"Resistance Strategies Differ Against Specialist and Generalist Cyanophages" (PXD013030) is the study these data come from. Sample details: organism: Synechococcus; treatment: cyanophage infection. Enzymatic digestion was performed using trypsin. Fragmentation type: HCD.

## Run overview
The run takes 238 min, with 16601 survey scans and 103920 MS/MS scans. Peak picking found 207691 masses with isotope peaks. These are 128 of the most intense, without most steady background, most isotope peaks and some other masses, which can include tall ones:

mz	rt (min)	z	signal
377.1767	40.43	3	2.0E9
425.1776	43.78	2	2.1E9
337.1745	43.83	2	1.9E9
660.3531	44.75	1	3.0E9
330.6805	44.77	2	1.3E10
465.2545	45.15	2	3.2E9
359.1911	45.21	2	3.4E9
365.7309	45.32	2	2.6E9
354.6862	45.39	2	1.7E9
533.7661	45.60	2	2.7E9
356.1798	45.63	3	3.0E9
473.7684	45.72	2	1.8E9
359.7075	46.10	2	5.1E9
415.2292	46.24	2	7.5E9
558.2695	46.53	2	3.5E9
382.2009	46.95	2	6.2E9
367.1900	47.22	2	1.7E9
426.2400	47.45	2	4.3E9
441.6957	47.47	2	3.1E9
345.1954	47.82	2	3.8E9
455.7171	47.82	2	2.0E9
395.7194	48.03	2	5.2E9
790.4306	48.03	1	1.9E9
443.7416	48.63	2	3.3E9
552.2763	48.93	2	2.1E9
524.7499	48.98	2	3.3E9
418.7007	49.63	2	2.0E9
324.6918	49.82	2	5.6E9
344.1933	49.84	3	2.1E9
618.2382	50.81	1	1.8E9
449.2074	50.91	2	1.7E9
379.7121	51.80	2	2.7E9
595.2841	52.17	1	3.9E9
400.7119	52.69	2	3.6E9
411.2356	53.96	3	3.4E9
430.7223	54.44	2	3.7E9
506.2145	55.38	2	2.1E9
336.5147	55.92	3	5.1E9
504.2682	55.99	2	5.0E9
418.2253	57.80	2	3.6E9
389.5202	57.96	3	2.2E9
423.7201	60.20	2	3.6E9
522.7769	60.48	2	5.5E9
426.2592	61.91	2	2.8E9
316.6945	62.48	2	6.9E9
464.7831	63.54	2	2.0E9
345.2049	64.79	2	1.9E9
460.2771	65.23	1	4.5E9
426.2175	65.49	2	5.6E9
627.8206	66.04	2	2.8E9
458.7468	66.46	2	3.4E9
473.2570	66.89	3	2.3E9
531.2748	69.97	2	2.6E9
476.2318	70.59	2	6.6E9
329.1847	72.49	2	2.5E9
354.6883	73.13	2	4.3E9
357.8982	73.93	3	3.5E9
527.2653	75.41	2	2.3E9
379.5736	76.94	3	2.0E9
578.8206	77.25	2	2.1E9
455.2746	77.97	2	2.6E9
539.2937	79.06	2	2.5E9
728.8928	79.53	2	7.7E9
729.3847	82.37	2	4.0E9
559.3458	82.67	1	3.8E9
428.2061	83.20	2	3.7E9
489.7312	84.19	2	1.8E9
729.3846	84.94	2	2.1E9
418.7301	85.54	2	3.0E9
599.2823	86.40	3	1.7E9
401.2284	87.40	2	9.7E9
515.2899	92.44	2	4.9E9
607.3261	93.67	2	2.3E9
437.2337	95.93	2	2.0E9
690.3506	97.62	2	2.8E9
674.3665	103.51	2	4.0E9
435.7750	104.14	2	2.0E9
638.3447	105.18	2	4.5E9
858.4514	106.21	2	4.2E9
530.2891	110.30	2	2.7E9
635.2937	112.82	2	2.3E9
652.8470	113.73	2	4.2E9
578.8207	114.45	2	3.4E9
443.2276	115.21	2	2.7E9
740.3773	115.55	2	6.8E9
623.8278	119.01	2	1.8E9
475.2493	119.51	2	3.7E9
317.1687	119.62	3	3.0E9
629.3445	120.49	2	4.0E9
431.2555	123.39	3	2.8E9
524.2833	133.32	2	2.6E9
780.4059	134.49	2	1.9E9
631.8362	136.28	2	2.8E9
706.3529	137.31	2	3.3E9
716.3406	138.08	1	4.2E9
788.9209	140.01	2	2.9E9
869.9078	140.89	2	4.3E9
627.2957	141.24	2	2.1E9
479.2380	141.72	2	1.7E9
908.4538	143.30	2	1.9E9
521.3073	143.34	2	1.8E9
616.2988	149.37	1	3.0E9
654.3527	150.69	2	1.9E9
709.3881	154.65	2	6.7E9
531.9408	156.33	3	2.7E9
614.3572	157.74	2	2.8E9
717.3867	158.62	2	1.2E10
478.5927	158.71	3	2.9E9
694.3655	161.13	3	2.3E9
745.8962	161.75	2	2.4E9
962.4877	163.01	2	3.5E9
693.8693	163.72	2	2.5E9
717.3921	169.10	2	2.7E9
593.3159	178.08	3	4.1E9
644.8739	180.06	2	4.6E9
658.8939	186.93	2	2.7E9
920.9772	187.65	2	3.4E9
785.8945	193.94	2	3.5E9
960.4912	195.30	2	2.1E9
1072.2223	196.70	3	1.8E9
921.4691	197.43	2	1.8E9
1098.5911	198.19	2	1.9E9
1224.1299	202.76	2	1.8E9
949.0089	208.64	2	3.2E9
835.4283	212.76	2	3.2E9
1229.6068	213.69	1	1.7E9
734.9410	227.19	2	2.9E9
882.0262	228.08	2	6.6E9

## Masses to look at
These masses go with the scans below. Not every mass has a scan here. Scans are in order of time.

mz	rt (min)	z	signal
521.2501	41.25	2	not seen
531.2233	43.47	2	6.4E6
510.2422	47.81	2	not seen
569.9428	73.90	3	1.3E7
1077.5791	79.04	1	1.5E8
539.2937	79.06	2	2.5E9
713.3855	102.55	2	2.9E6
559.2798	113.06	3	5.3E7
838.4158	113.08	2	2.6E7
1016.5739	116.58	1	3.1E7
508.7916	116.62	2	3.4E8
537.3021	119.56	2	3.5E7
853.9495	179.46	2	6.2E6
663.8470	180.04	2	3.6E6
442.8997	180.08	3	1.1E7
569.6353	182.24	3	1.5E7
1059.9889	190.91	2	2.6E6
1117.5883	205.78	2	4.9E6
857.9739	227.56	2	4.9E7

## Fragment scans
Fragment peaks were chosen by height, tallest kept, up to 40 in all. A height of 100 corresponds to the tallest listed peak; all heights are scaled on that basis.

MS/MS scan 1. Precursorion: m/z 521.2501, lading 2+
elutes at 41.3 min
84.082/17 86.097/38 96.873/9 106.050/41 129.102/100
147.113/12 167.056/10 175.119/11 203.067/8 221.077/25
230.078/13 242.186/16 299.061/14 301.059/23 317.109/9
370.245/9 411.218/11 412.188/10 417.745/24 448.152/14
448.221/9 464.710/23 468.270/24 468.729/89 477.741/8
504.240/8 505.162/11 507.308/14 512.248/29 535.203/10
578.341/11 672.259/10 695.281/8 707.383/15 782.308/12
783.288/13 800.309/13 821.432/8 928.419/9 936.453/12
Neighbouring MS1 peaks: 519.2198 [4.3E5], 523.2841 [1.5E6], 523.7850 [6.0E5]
Ranking:
1) LKQHAEGGDS | 0.99
Explained peaks: 106.050 is y1, 221.077 is y2, 535.203 is y6, 672.259 is y7, 800.309 is y8, 928.419 is y9, 464.710 is y9++, 242.186 is b2, 370.245 is b3, 507.308 is b4, 578.341 is b5, 707.383 is b6, 821.432 is b8, 411.218 is b8++, 936.453 is b9, 468.729 is b9++, 203.067 is y2-H2O, 317.109 is y4-H2O, 782.308 is y8-H2O, 783.288 is y8-NH3, 512.248 is precursor-H2O++, 230.078 is GGD internal, 84.082 is imm. K-NH3, 86.097 is imm. L/I

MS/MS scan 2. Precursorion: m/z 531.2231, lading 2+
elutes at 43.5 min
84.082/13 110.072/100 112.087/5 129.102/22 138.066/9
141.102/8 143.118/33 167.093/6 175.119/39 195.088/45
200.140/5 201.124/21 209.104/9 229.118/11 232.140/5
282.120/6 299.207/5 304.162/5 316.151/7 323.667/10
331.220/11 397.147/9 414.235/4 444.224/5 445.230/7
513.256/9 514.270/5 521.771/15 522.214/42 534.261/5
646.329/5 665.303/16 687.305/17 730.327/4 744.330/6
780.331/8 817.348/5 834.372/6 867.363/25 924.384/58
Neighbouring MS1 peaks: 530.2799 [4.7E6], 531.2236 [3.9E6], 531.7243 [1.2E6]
Ranking:
1) HGSDMSNASR | 0.90
Explained peaks: 175.119 is y1, 534.261 is y5, 665.303 is y6, 780.331 is y7, 867.363 is y8, 924.384 is y9, 195.088 is b2, 282.120 is b3, 397.147 is b4, 167.093 is a2, 110.072 is imm. H, 112.087 is imm. R-NH3

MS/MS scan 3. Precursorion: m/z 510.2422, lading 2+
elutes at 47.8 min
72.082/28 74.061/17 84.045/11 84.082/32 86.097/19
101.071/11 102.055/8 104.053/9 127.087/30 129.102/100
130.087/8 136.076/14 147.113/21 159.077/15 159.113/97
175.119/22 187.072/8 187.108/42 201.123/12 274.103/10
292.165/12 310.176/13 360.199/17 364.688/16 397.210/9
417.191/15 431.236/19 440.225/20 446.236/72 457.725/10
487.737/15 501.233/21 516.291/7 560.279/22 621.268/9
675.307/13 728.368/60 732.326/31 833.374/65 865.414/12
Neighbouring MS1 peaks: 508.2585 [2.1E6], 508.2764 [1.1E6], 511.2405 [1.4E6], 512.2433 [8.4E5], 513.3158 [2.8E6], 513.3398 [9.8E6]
Ranking:
1) SVTGDEAGAGR | 0.99
Explained peaks: 175.119 is y1, 360.199 is y4, 431.236 is y5, 560.279 is y6, 675.307 is y7, 732.326 is y8, 833.374 is y9, 417.191 is y9++, 187.108 is b2, 457.725 is y10-H2O++, 159.113 is a2, 501.233 is precursor-H2O++, 159.077 is TG internal, 201.123 is VT internal, 274.103 is TGD internal, 72.082 is imm. V, 74.061 is imm. T, 84.045 is imm. E-H2O, 102.055 is imm. E

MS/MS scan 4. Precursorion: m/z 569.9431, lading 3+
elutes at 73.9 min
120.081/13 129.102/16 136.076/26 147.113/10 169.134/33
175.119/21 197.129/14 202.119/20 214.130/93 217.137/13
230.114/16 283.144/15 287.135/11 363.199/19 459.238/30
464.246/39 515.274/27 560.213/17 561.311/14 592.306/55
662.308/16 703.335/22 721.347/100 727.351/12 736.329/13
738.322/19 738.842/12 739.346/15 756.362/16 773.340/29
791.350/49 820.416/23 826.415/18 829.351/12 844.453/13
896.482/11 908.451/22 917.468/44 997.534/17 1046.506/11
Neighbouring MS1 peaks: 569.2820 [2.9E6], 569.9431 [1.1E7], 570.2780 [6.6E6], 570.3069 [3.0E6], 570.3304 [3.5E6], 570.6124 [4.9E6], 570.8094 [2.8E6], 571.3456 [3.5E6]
Ranking:
1) RGW[Oxidation]VM[Oxidation]EPVEQTTSR | 0.70
Explained peaks: 175.119 is y1, 363.199 is y3, 464.246 is y4, 592.306 is y5, 721.347 is y6, 820.416 is y7, 917.468 is y8, 459.238 is y8++, 1046.506 is y9, 214.130 is b2, 515.274 is b4, 662.308 is b5, 791.350 is b6, 703.335 is y6-H2O, 738.842 is y12-H2O++, 727.351 is b6-CH4SO, 773.340 is b6-H2O, 169.134 is PV-CO internal, 197.129 is PV internal, 202.119 is QT-CO internal, 230.114 is QT internal, 739.346 is y12-H2O++ isotope

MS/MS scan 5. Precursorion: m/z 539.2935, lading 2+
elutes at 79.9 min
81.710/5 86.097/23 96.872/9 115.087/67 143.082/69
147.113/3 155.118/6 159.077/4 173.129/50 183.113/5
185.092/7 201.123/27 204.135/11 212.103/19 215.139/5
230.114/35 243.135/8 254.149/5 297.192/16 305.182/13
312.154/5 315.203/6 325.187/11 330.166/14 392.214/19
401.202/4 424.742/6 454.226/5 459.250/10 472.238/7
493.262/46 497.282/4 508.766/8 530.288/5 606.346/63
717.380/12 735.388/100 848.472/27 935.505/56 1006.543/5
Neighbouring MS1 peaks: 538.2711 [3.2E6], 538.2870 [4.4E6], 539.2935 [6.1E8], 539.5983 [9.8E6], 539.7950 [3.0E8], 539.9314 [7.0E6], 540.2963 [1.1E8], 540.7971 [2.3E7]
Ranking:
1) AASLEITSTGK | 0.99
Explained peaks: 147.113 is y1, 204.135 is y2, 305.182 is y3, 392.214 is y4, 493.262 is y5, 606.346 is y6, 735.388 is y7, 848.472 is y8, 424.742 is y8++, 935.505 is y9, 1006.543 is y10, 143.082 is b2, 230.114 is b3, 472.238 is b5, 717.380 is y7-H2O, 459.250 is y9-H2O++, 212.103 is b3-H2O, 325.187 is b4-H2O, 454.226 is b5-H2O, 115.087 is a2, 530.288 is precursor-H2O++, 159.077 is AS internal, 173.129 is SL-CO internal, 183.113 is SL-H2O internal, 201.123 is SL internal, 215.139 is IT internal, 243.135 is LE internal, 312.154 is SLE-H2O internal, 330.166 is SLE internal, 401.202 is ASLE internal, 86.097 is imm. L/I

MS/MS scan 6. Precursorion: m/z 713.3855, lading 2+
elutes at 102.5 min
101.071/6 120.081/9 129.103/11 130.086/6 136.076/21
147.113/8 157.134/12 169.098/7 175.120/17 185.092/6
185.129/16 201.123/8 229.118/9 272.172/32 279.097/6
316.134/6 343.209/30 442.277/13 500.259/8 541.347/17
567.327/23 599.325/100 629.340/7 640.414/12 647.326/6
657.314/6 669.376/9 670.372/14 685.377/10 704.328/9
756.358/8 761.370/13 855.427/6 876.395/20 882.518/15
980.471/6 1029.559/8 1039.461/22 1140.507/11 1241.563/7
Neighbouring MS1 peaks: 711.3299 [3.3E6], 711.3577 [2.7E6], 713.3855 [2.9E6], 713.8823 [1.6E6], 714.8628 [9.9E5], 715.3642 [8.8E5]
Ranking:
1) LDPAM[Oxidation]NQVVVAPR | 0.90
Explained peaks: 175.120 is y1, 272.172 is y2, 343.209 is y3, 442.277 is y4, 541.347 is y5, 640.414 is y6, 882.518 is y8, 1029.559 is y9, 599.325 is y11++, 229.118 is b2, 567.327 is y11-CH4SO++, 201.123 is a2, 169.098 is PA internal, 316.134 is PAM[Oxidation] internal, 101.071 is imm. Q

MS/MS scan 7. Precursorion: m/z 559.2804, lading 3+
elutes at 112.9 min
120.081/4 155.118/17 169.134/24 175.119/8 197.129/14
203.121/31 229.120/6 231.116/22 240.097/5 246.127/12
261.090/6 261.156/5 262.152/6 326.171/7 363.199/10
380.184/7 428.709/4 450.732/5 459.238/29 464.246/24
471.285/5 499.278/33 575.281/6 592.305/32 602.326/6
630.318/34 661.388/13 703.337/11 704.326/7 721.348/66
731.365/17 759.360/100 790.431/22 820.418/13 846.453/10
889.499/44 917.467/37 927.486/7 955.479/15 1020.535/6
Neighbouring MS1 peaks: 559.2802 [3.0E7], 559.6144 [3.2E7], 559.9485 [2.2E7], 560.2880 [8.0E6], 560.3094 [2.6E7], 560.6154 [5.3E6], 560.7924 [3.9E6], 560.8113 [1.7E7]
Ranking:
1) RGWVMEPVEQTTSR | 0.99
Explained peaks: 175.119 is y1, 262.152 is y2, 363.199 is y3, 464.246 is y4, 592.305 is y5, 721.348 is y6, 820.418 is y7, 917.467 is y8, 459.238 is y8++, 499.278 is b4, 630.318 is b5, 759.360 is b6, 380.184 is b6++, 428.709 is b7++, 955.479 is b8, 575.281 is y5-NH3, 703.337 is y6-H2O, 704.326 is y6-NH3, 471.285 is a4, 602.326 is a5, 731.365 is a6, 927.486 is a8, 169.134 is PV-CO internal, 197.129 is PV internal, 203.121 is VM-CO internal, 229.120 is VE internal, 231.116 is VM internal, 261.090 is ME internal, 326.171 is EPV internal

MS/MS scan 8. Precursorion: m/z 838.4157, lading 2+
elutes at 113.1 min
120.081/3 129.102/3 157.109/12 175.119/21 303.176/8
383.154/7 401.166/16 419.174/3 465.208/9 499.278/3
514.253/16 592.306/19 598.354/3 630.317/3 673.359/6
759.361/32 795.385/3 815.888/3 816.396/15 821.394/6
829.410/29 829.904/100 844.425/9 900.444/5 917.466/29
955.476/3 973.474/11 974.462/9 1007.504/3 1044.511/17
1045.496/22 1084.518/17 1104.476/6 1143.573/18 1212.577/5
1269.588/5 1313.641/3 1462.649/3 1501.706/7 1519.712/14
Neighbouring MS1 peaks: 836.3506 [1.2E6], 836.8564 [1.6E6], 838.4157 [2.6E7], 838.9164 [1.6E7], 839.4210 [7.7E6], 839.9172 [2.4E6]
Same neutral mass as scan 7, at another charge and at about the same time. Shared peaks include that scan's b4, b5, b6, b8, y1, y5 and y8.
Ranking:
1) RGWVMEPVEQTTSR | 0.99
Explained peaks: 175.119 is y1, 592.306 is y5, 917.466 is y8, 1519.712 is y13, 499.278 is b4, 630.317 is b5, 759.361 is b6, 955.476 is b8, 1084.518 is b9, 1212.577 is b10, 1313.641 is b11, 1501.706 is b13, 157.109 is y1-H2O, 900.444 is y8-NH3, 829.410 is precursor-H2O++, 829.904 is precursor-NH3++

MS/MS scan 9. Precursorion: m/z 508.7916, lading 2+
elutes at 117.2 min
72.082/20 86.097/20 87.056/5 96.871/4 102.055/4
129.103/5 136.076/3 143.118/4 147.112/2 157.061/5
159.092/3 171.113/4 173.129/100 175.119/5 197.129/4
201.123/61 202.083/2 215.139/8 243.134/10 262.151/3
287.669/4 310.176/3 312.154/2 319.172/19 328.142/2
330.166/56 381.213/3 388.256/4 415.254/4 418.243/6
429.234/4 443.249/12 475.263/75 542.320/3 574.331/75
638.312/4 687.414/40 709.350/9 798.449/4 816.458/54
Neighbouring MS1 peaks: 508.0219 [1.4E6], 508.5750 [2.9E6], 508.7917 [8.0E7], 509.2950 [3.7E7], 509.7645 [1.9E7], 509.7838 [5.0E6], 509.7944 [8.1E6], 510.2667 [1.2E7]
Ranking:
1) SLEIVGVGSR | 0.99
Explained peaks: 175.119 is y1, 262.151 is y2, 319.172 is y3, 418.243 is y4, 475.263 is y5, 574.331 is y6, 287.669 is y6++, 687.414 is y7, 816.458 is y8, 201.123 is b2, 330.166 is b3, 443.249 is b4, 542.320 is b5, 798.449 is y8-H2O, 312.154 is b3-H2O, 173.129 is a2, 415.254 is a4, 215.139 is LE-CO internal, 243.134 is LE internal, 72.082 is imm. V, 86.097 is imm. L/I, 102.055 is imm. E

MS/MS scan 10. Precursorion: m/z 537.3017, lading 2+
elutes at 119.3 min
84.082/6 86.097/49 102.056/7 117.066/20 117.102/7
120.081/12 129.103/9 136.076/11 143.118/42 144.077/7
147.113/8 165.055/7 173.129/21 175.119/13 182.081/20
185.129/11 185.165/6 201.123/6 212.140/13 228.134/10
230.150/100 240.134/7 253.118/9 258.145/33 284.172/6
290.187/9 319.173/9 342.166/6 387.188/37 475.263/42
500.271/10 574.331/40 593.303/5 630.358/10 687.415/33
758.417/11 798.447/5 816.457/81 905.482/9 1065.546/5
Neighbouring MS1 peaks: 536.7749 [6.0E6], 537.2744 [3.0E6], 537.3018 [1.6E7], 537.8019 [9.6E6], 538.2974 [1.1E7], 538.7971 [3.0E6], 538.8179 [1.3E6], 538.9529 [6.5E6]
Compared with scan 9, the neutral mass is about 57.02 Da heavier. Recurring here: that scan's y1, y3, y5, y6, y7 and y8. Shifted by that mass: that scan's b2 to 258.145, b3 to 387.188, b4 to 500.271.
Ranking:
1) [Carbamidomethyl]-SLEIVGVGSR | 0.70
Explained peaks: 175.119 is y1, 319.173 is y3, 475.263 is y5, 574.331 is y6, 687.415 is y7, 816.457 is y8, 258.145 is b2, 387.188 is b3, 500.271 is b4, 798.447 is y8-H2O, 240.134 is b2-H2O, 117.066 is a1, 230.150 is a2, 86.097 is imm. L/I, 102.056 is imm. E

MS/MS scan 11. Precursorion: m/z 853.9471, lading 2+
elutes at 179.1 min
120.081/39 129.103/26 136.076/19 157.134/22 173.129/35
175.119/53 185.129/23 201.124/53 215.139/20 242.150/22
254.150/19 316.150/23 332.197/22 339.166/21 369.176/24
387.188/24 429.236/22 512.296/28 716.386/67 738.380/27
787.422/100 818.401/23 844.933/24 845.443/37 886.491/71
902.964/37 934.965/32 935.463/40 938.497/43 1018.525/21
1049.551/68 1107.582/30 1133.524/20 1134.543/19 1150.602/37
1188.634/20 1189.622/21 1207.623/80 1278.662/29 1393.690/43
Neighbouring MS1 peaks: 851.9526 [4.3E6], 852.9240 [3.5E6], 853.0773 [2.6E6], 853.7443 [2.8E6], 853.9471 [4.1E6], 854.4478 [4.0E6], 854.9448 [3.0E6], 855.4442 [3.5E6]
Ranking:
1) LSIDAGTYVAGFSHLR | 0.99
Explained peaks: 175.119 is y1, 512.296 is y4, 716.386 is y6, 787.422 is y7, 886.491 is y8, 1049.551 is y9, 1150.602 is y10, 1207.623 is y11, 1278.662 is y12, 1393.690 is y13, 201.124 is b2, 429.236 is b4, 1189.622 is y11-H2O, 173.129 is a2, 845.443 is precursor-NH3++, 316.150 is SID internal, 387.188 is SIDA internal, 120.081 is imm. F, 136.076 is imm. Y

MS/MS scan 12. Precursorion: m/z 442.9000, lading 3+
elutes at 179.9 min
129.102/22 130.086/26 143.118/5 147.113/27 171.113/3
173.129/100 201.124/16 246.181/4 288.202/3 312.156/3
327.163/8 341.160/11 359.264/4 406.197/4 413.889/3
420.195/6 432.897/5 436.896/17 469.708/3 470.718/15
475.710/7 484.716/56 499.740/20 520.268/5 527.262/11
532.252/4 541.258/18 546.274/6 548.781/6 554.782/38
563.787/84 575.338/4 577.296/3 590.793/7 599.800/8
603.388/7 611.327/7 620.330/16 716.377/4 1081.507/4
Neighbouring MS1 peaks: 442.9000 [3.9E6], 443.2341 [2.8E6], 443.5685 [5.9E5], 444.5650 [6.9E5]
Ranking:
1) SLSLLEASELVK + a calcium ion in place of two protons (+37.947 Da) (site open) | 0.90
Explained peaks: 147.113 is y1, 246.181 is y2, 359.264 is y3, 575.338 is y5, 520.268 is y9++, 563.787 is y10++, 620.330 is y11++, 413.889 is y11+++, 201.124 is b2, 1081.507 is b10, 129.102 is y1-H2O, 130.086 is y1-NH3, 554.782 is y10-H2O++, 611.327 is y11-H2O++, 173.129 is a2, 436.896 is precursor-H2O+++

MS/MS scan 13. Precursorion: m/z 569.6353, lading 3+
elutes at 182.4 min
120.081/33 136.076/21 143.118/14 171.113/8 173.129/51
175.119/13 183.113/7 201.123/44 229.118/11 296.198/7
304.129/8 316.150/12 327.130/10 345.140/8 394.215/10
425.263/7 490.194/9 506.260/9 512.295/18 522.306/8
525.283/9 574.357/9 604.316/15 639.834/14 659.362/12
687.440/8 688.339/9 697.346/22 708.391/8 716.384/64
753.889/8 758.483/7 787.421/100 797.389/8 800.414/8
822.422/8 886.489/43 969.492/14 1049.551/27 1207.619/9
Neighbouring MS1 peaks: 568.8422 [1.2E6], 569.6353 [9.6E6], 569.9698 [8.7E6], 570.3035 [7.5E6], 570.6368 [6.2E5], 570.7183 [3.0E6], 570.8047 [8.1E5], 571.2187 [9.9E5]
Same neutral mass as scan 11, in a different charge state, but 3 min later. Recurring here: that scan's b2, y1, y4, y6, y7, y8, y9 and y11.
Ranking:
1) LSIDAGTYVAGFSHLR | 0.99
Explained peaks: 175.119 is y1, 425.263 is y3, 512.295 is y4, 659.362 is y5, 716.384 is y6, 787.421 is y7, 394.215 is y7++, 886.489 is y8, 1049.551 is y9, 525.283 is y9++, 1207.619 is y11, 604.316 is y11++, 639.834 is y12++, 697.346 is y13++, 753.889 is y14++, 201.123 is b2, 688.339 is y13-H2O++, 183.113 is b2-H2O, 296.198 is b3-H2O, 173.129 is a2, 143.118 is VA-CO internal, 171.113 is VA internal, 229.118 is ID internal, 316.150 is SID internal, 345.140 is DAGT internal, 120.081 is imm. F, 136.076 is imm. Y

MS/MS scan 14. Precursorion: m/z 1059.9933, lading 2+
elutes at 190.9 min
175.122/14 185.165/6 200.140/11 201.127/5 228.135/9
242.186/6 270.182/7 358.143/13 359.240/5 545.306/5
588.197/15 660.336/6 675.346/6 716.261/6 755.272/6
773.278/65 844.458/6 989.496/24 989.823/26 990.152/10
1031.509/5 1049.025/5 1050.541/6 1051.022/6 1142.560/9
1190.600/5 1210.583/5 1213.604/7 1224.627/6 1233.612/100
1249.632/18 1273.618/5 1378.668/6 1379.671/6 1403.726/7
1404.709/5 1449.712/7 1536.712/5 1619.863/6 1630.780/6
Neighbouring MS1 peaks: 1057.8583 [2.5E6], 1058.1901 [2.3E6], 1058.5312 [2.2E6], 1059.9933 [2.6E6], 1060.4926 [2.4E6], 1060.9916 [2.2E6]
Ranking:
1) [Gln->pyro-Glu]-QVM[Oxidation]DDQGIPYEALDADAIR | 0.90
Explained peaks: 175.122 is y1, 359.240 is y3, 545.306 is y5, 660.336 is y6, 844.458 is y8, 1233.612 is y11, 1403.726 is y13, 358.143 is b3, 588.197 is b5, 716.261 is b6, 773.278 is b7, 755.272 is b7-H2O

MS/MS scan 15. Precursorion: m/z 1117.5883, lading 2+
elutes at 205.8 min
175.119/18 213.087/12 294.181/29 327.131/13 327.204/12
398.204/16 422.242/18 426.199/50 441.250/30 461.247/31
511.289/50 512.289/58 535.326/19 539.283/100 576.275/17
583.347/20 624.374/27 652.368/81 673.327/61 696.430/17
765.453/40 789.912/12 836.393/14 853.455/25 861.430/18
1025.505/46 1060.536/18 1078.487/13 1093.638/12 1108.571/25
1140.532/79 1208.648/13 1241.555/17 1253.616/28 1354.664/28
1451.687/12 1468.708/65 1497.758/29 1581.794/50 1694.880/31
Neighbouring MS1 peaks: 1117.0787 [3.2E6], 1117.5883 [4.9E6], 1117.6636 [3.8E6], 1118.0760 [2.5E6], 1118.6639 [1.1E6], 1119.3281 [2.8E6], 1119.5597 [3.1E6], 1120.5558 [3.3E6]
Ranking:
1) LAGVLDFNRLTTAGPAADFQR via the M+1 peak | 0.50
2) EALRLLAEEGLDQAWARHR | 0.15
3) LAGVLDFN[Deamidated]RLTTAGPAADFQR | 0.05
Explained peaks, assuming the first: 175.119 is y1, 861.430 is y8, 1060.536 is y20++, 1108.571 is precursor-NH3++

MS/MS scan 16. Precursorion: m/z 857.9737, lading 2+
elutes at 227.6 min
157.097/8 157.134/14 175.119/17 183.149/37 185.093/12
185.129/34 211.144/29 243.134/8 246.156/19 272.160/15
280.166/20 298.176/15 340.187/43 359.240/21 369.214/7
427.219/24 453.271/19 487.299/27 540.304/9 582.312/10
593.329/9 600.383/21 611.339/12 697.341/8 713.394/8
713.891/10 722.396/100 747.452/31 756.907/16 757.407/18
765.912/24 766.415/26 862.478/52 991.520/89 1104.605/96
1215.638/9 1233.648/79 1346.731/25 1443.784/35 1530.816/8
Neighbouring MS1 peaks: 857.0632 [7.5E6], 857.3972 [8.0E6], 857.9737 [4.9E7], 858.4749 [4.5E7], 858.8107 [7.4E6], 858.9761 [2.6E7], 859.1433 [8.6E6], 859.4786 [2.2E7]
Ranking:
1) LASPLELEDFLQLAR | 0.99
Explained peaks: 175.119 is y1, 246.156 is y2, 359.240 is y3, 487.299 is y4, 600.383 is y5, 747.452 is y6, 862.478 is y7, 991.520 is y8, 1104.605 is y9, 1233.648 is y10, 1346.731 is y11, 1443.784 is y12, 722.396 is y12++, 1530.816 is y13, 765.912 is y13++, 185.129 is b2, 272.160 is b3, 369.214 is b4, 611.339 is b6, 1215.638 is y10-H2O, 713.394 is y12-H2O++, 756.907 is y13-H2O++, 593.329 is b6-H2O, 157.134 is a2, 157.097 is SP-CO internal, 183.149 is PL-CO internal, 185.093 is SP internal, 211.144 is PL internal, 243.134 is LE internal, 280.166 is SPL-H2O internal, 298.176 is SPL internal, 340.187 is PLE internal, 427.219 is SPLE internal, 453.271 is PLEL internal, 582.312 is PLELE internal, 697.341 is PLELED internal, 713.891 is y12-H2O++ isotope, 757.407 is y13-H2O++ isotope, 766.415 is y13++ isotope

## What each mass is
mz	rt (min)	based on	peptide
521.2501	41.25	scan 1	LKQHAEGGDS
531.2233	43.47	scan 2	HGSDMSNASR
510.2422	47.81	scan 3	SVTGDEAGAGR
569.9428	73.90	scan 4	RGW[Oxidation]VM[Oxidation]EPVEQTTSR (uncertain)
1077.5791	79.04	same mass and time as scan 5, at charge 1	AASLEITSTGK
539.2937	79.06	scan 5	AASLEITSTGK
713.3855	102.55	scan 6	LDPAM[Oxidation]NQVVVAPR
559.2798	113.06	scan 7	RGWVMEPVEQTTSR
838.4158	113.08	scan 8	RGWVMEPVEQTTSR
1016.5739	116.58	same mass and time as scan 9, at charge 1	SLEIVGVGSR
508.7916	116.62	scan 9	SLEIVGVGSR
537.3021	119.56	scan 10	[Carbamidomethyl]-SLEIVGVGSR (uncertain)
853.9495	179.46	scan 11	LSIDAGTYVAGFSHLR
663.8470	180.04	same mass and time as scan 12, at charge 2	SLSLLEASELVK with a calcium ion in place of two protons (+37.947 Da); the site is not settled
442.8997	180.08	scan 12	SLSLLEASELVK plus a calcium ion in place of two protons (+37.947 Da), site not determined
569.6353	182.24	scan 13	LSIDAGTYVAGFSHLR
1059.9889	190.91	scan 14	[Gln->pyro-Glu]-QVM[Oxidation]DDQGIPYEALDADAIR
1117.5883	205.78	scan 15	LAGVLDFNRLTTAGPAADFQR via the M+1 peak (only a guess)
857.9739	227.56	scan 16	LASPLELEDFLQLAR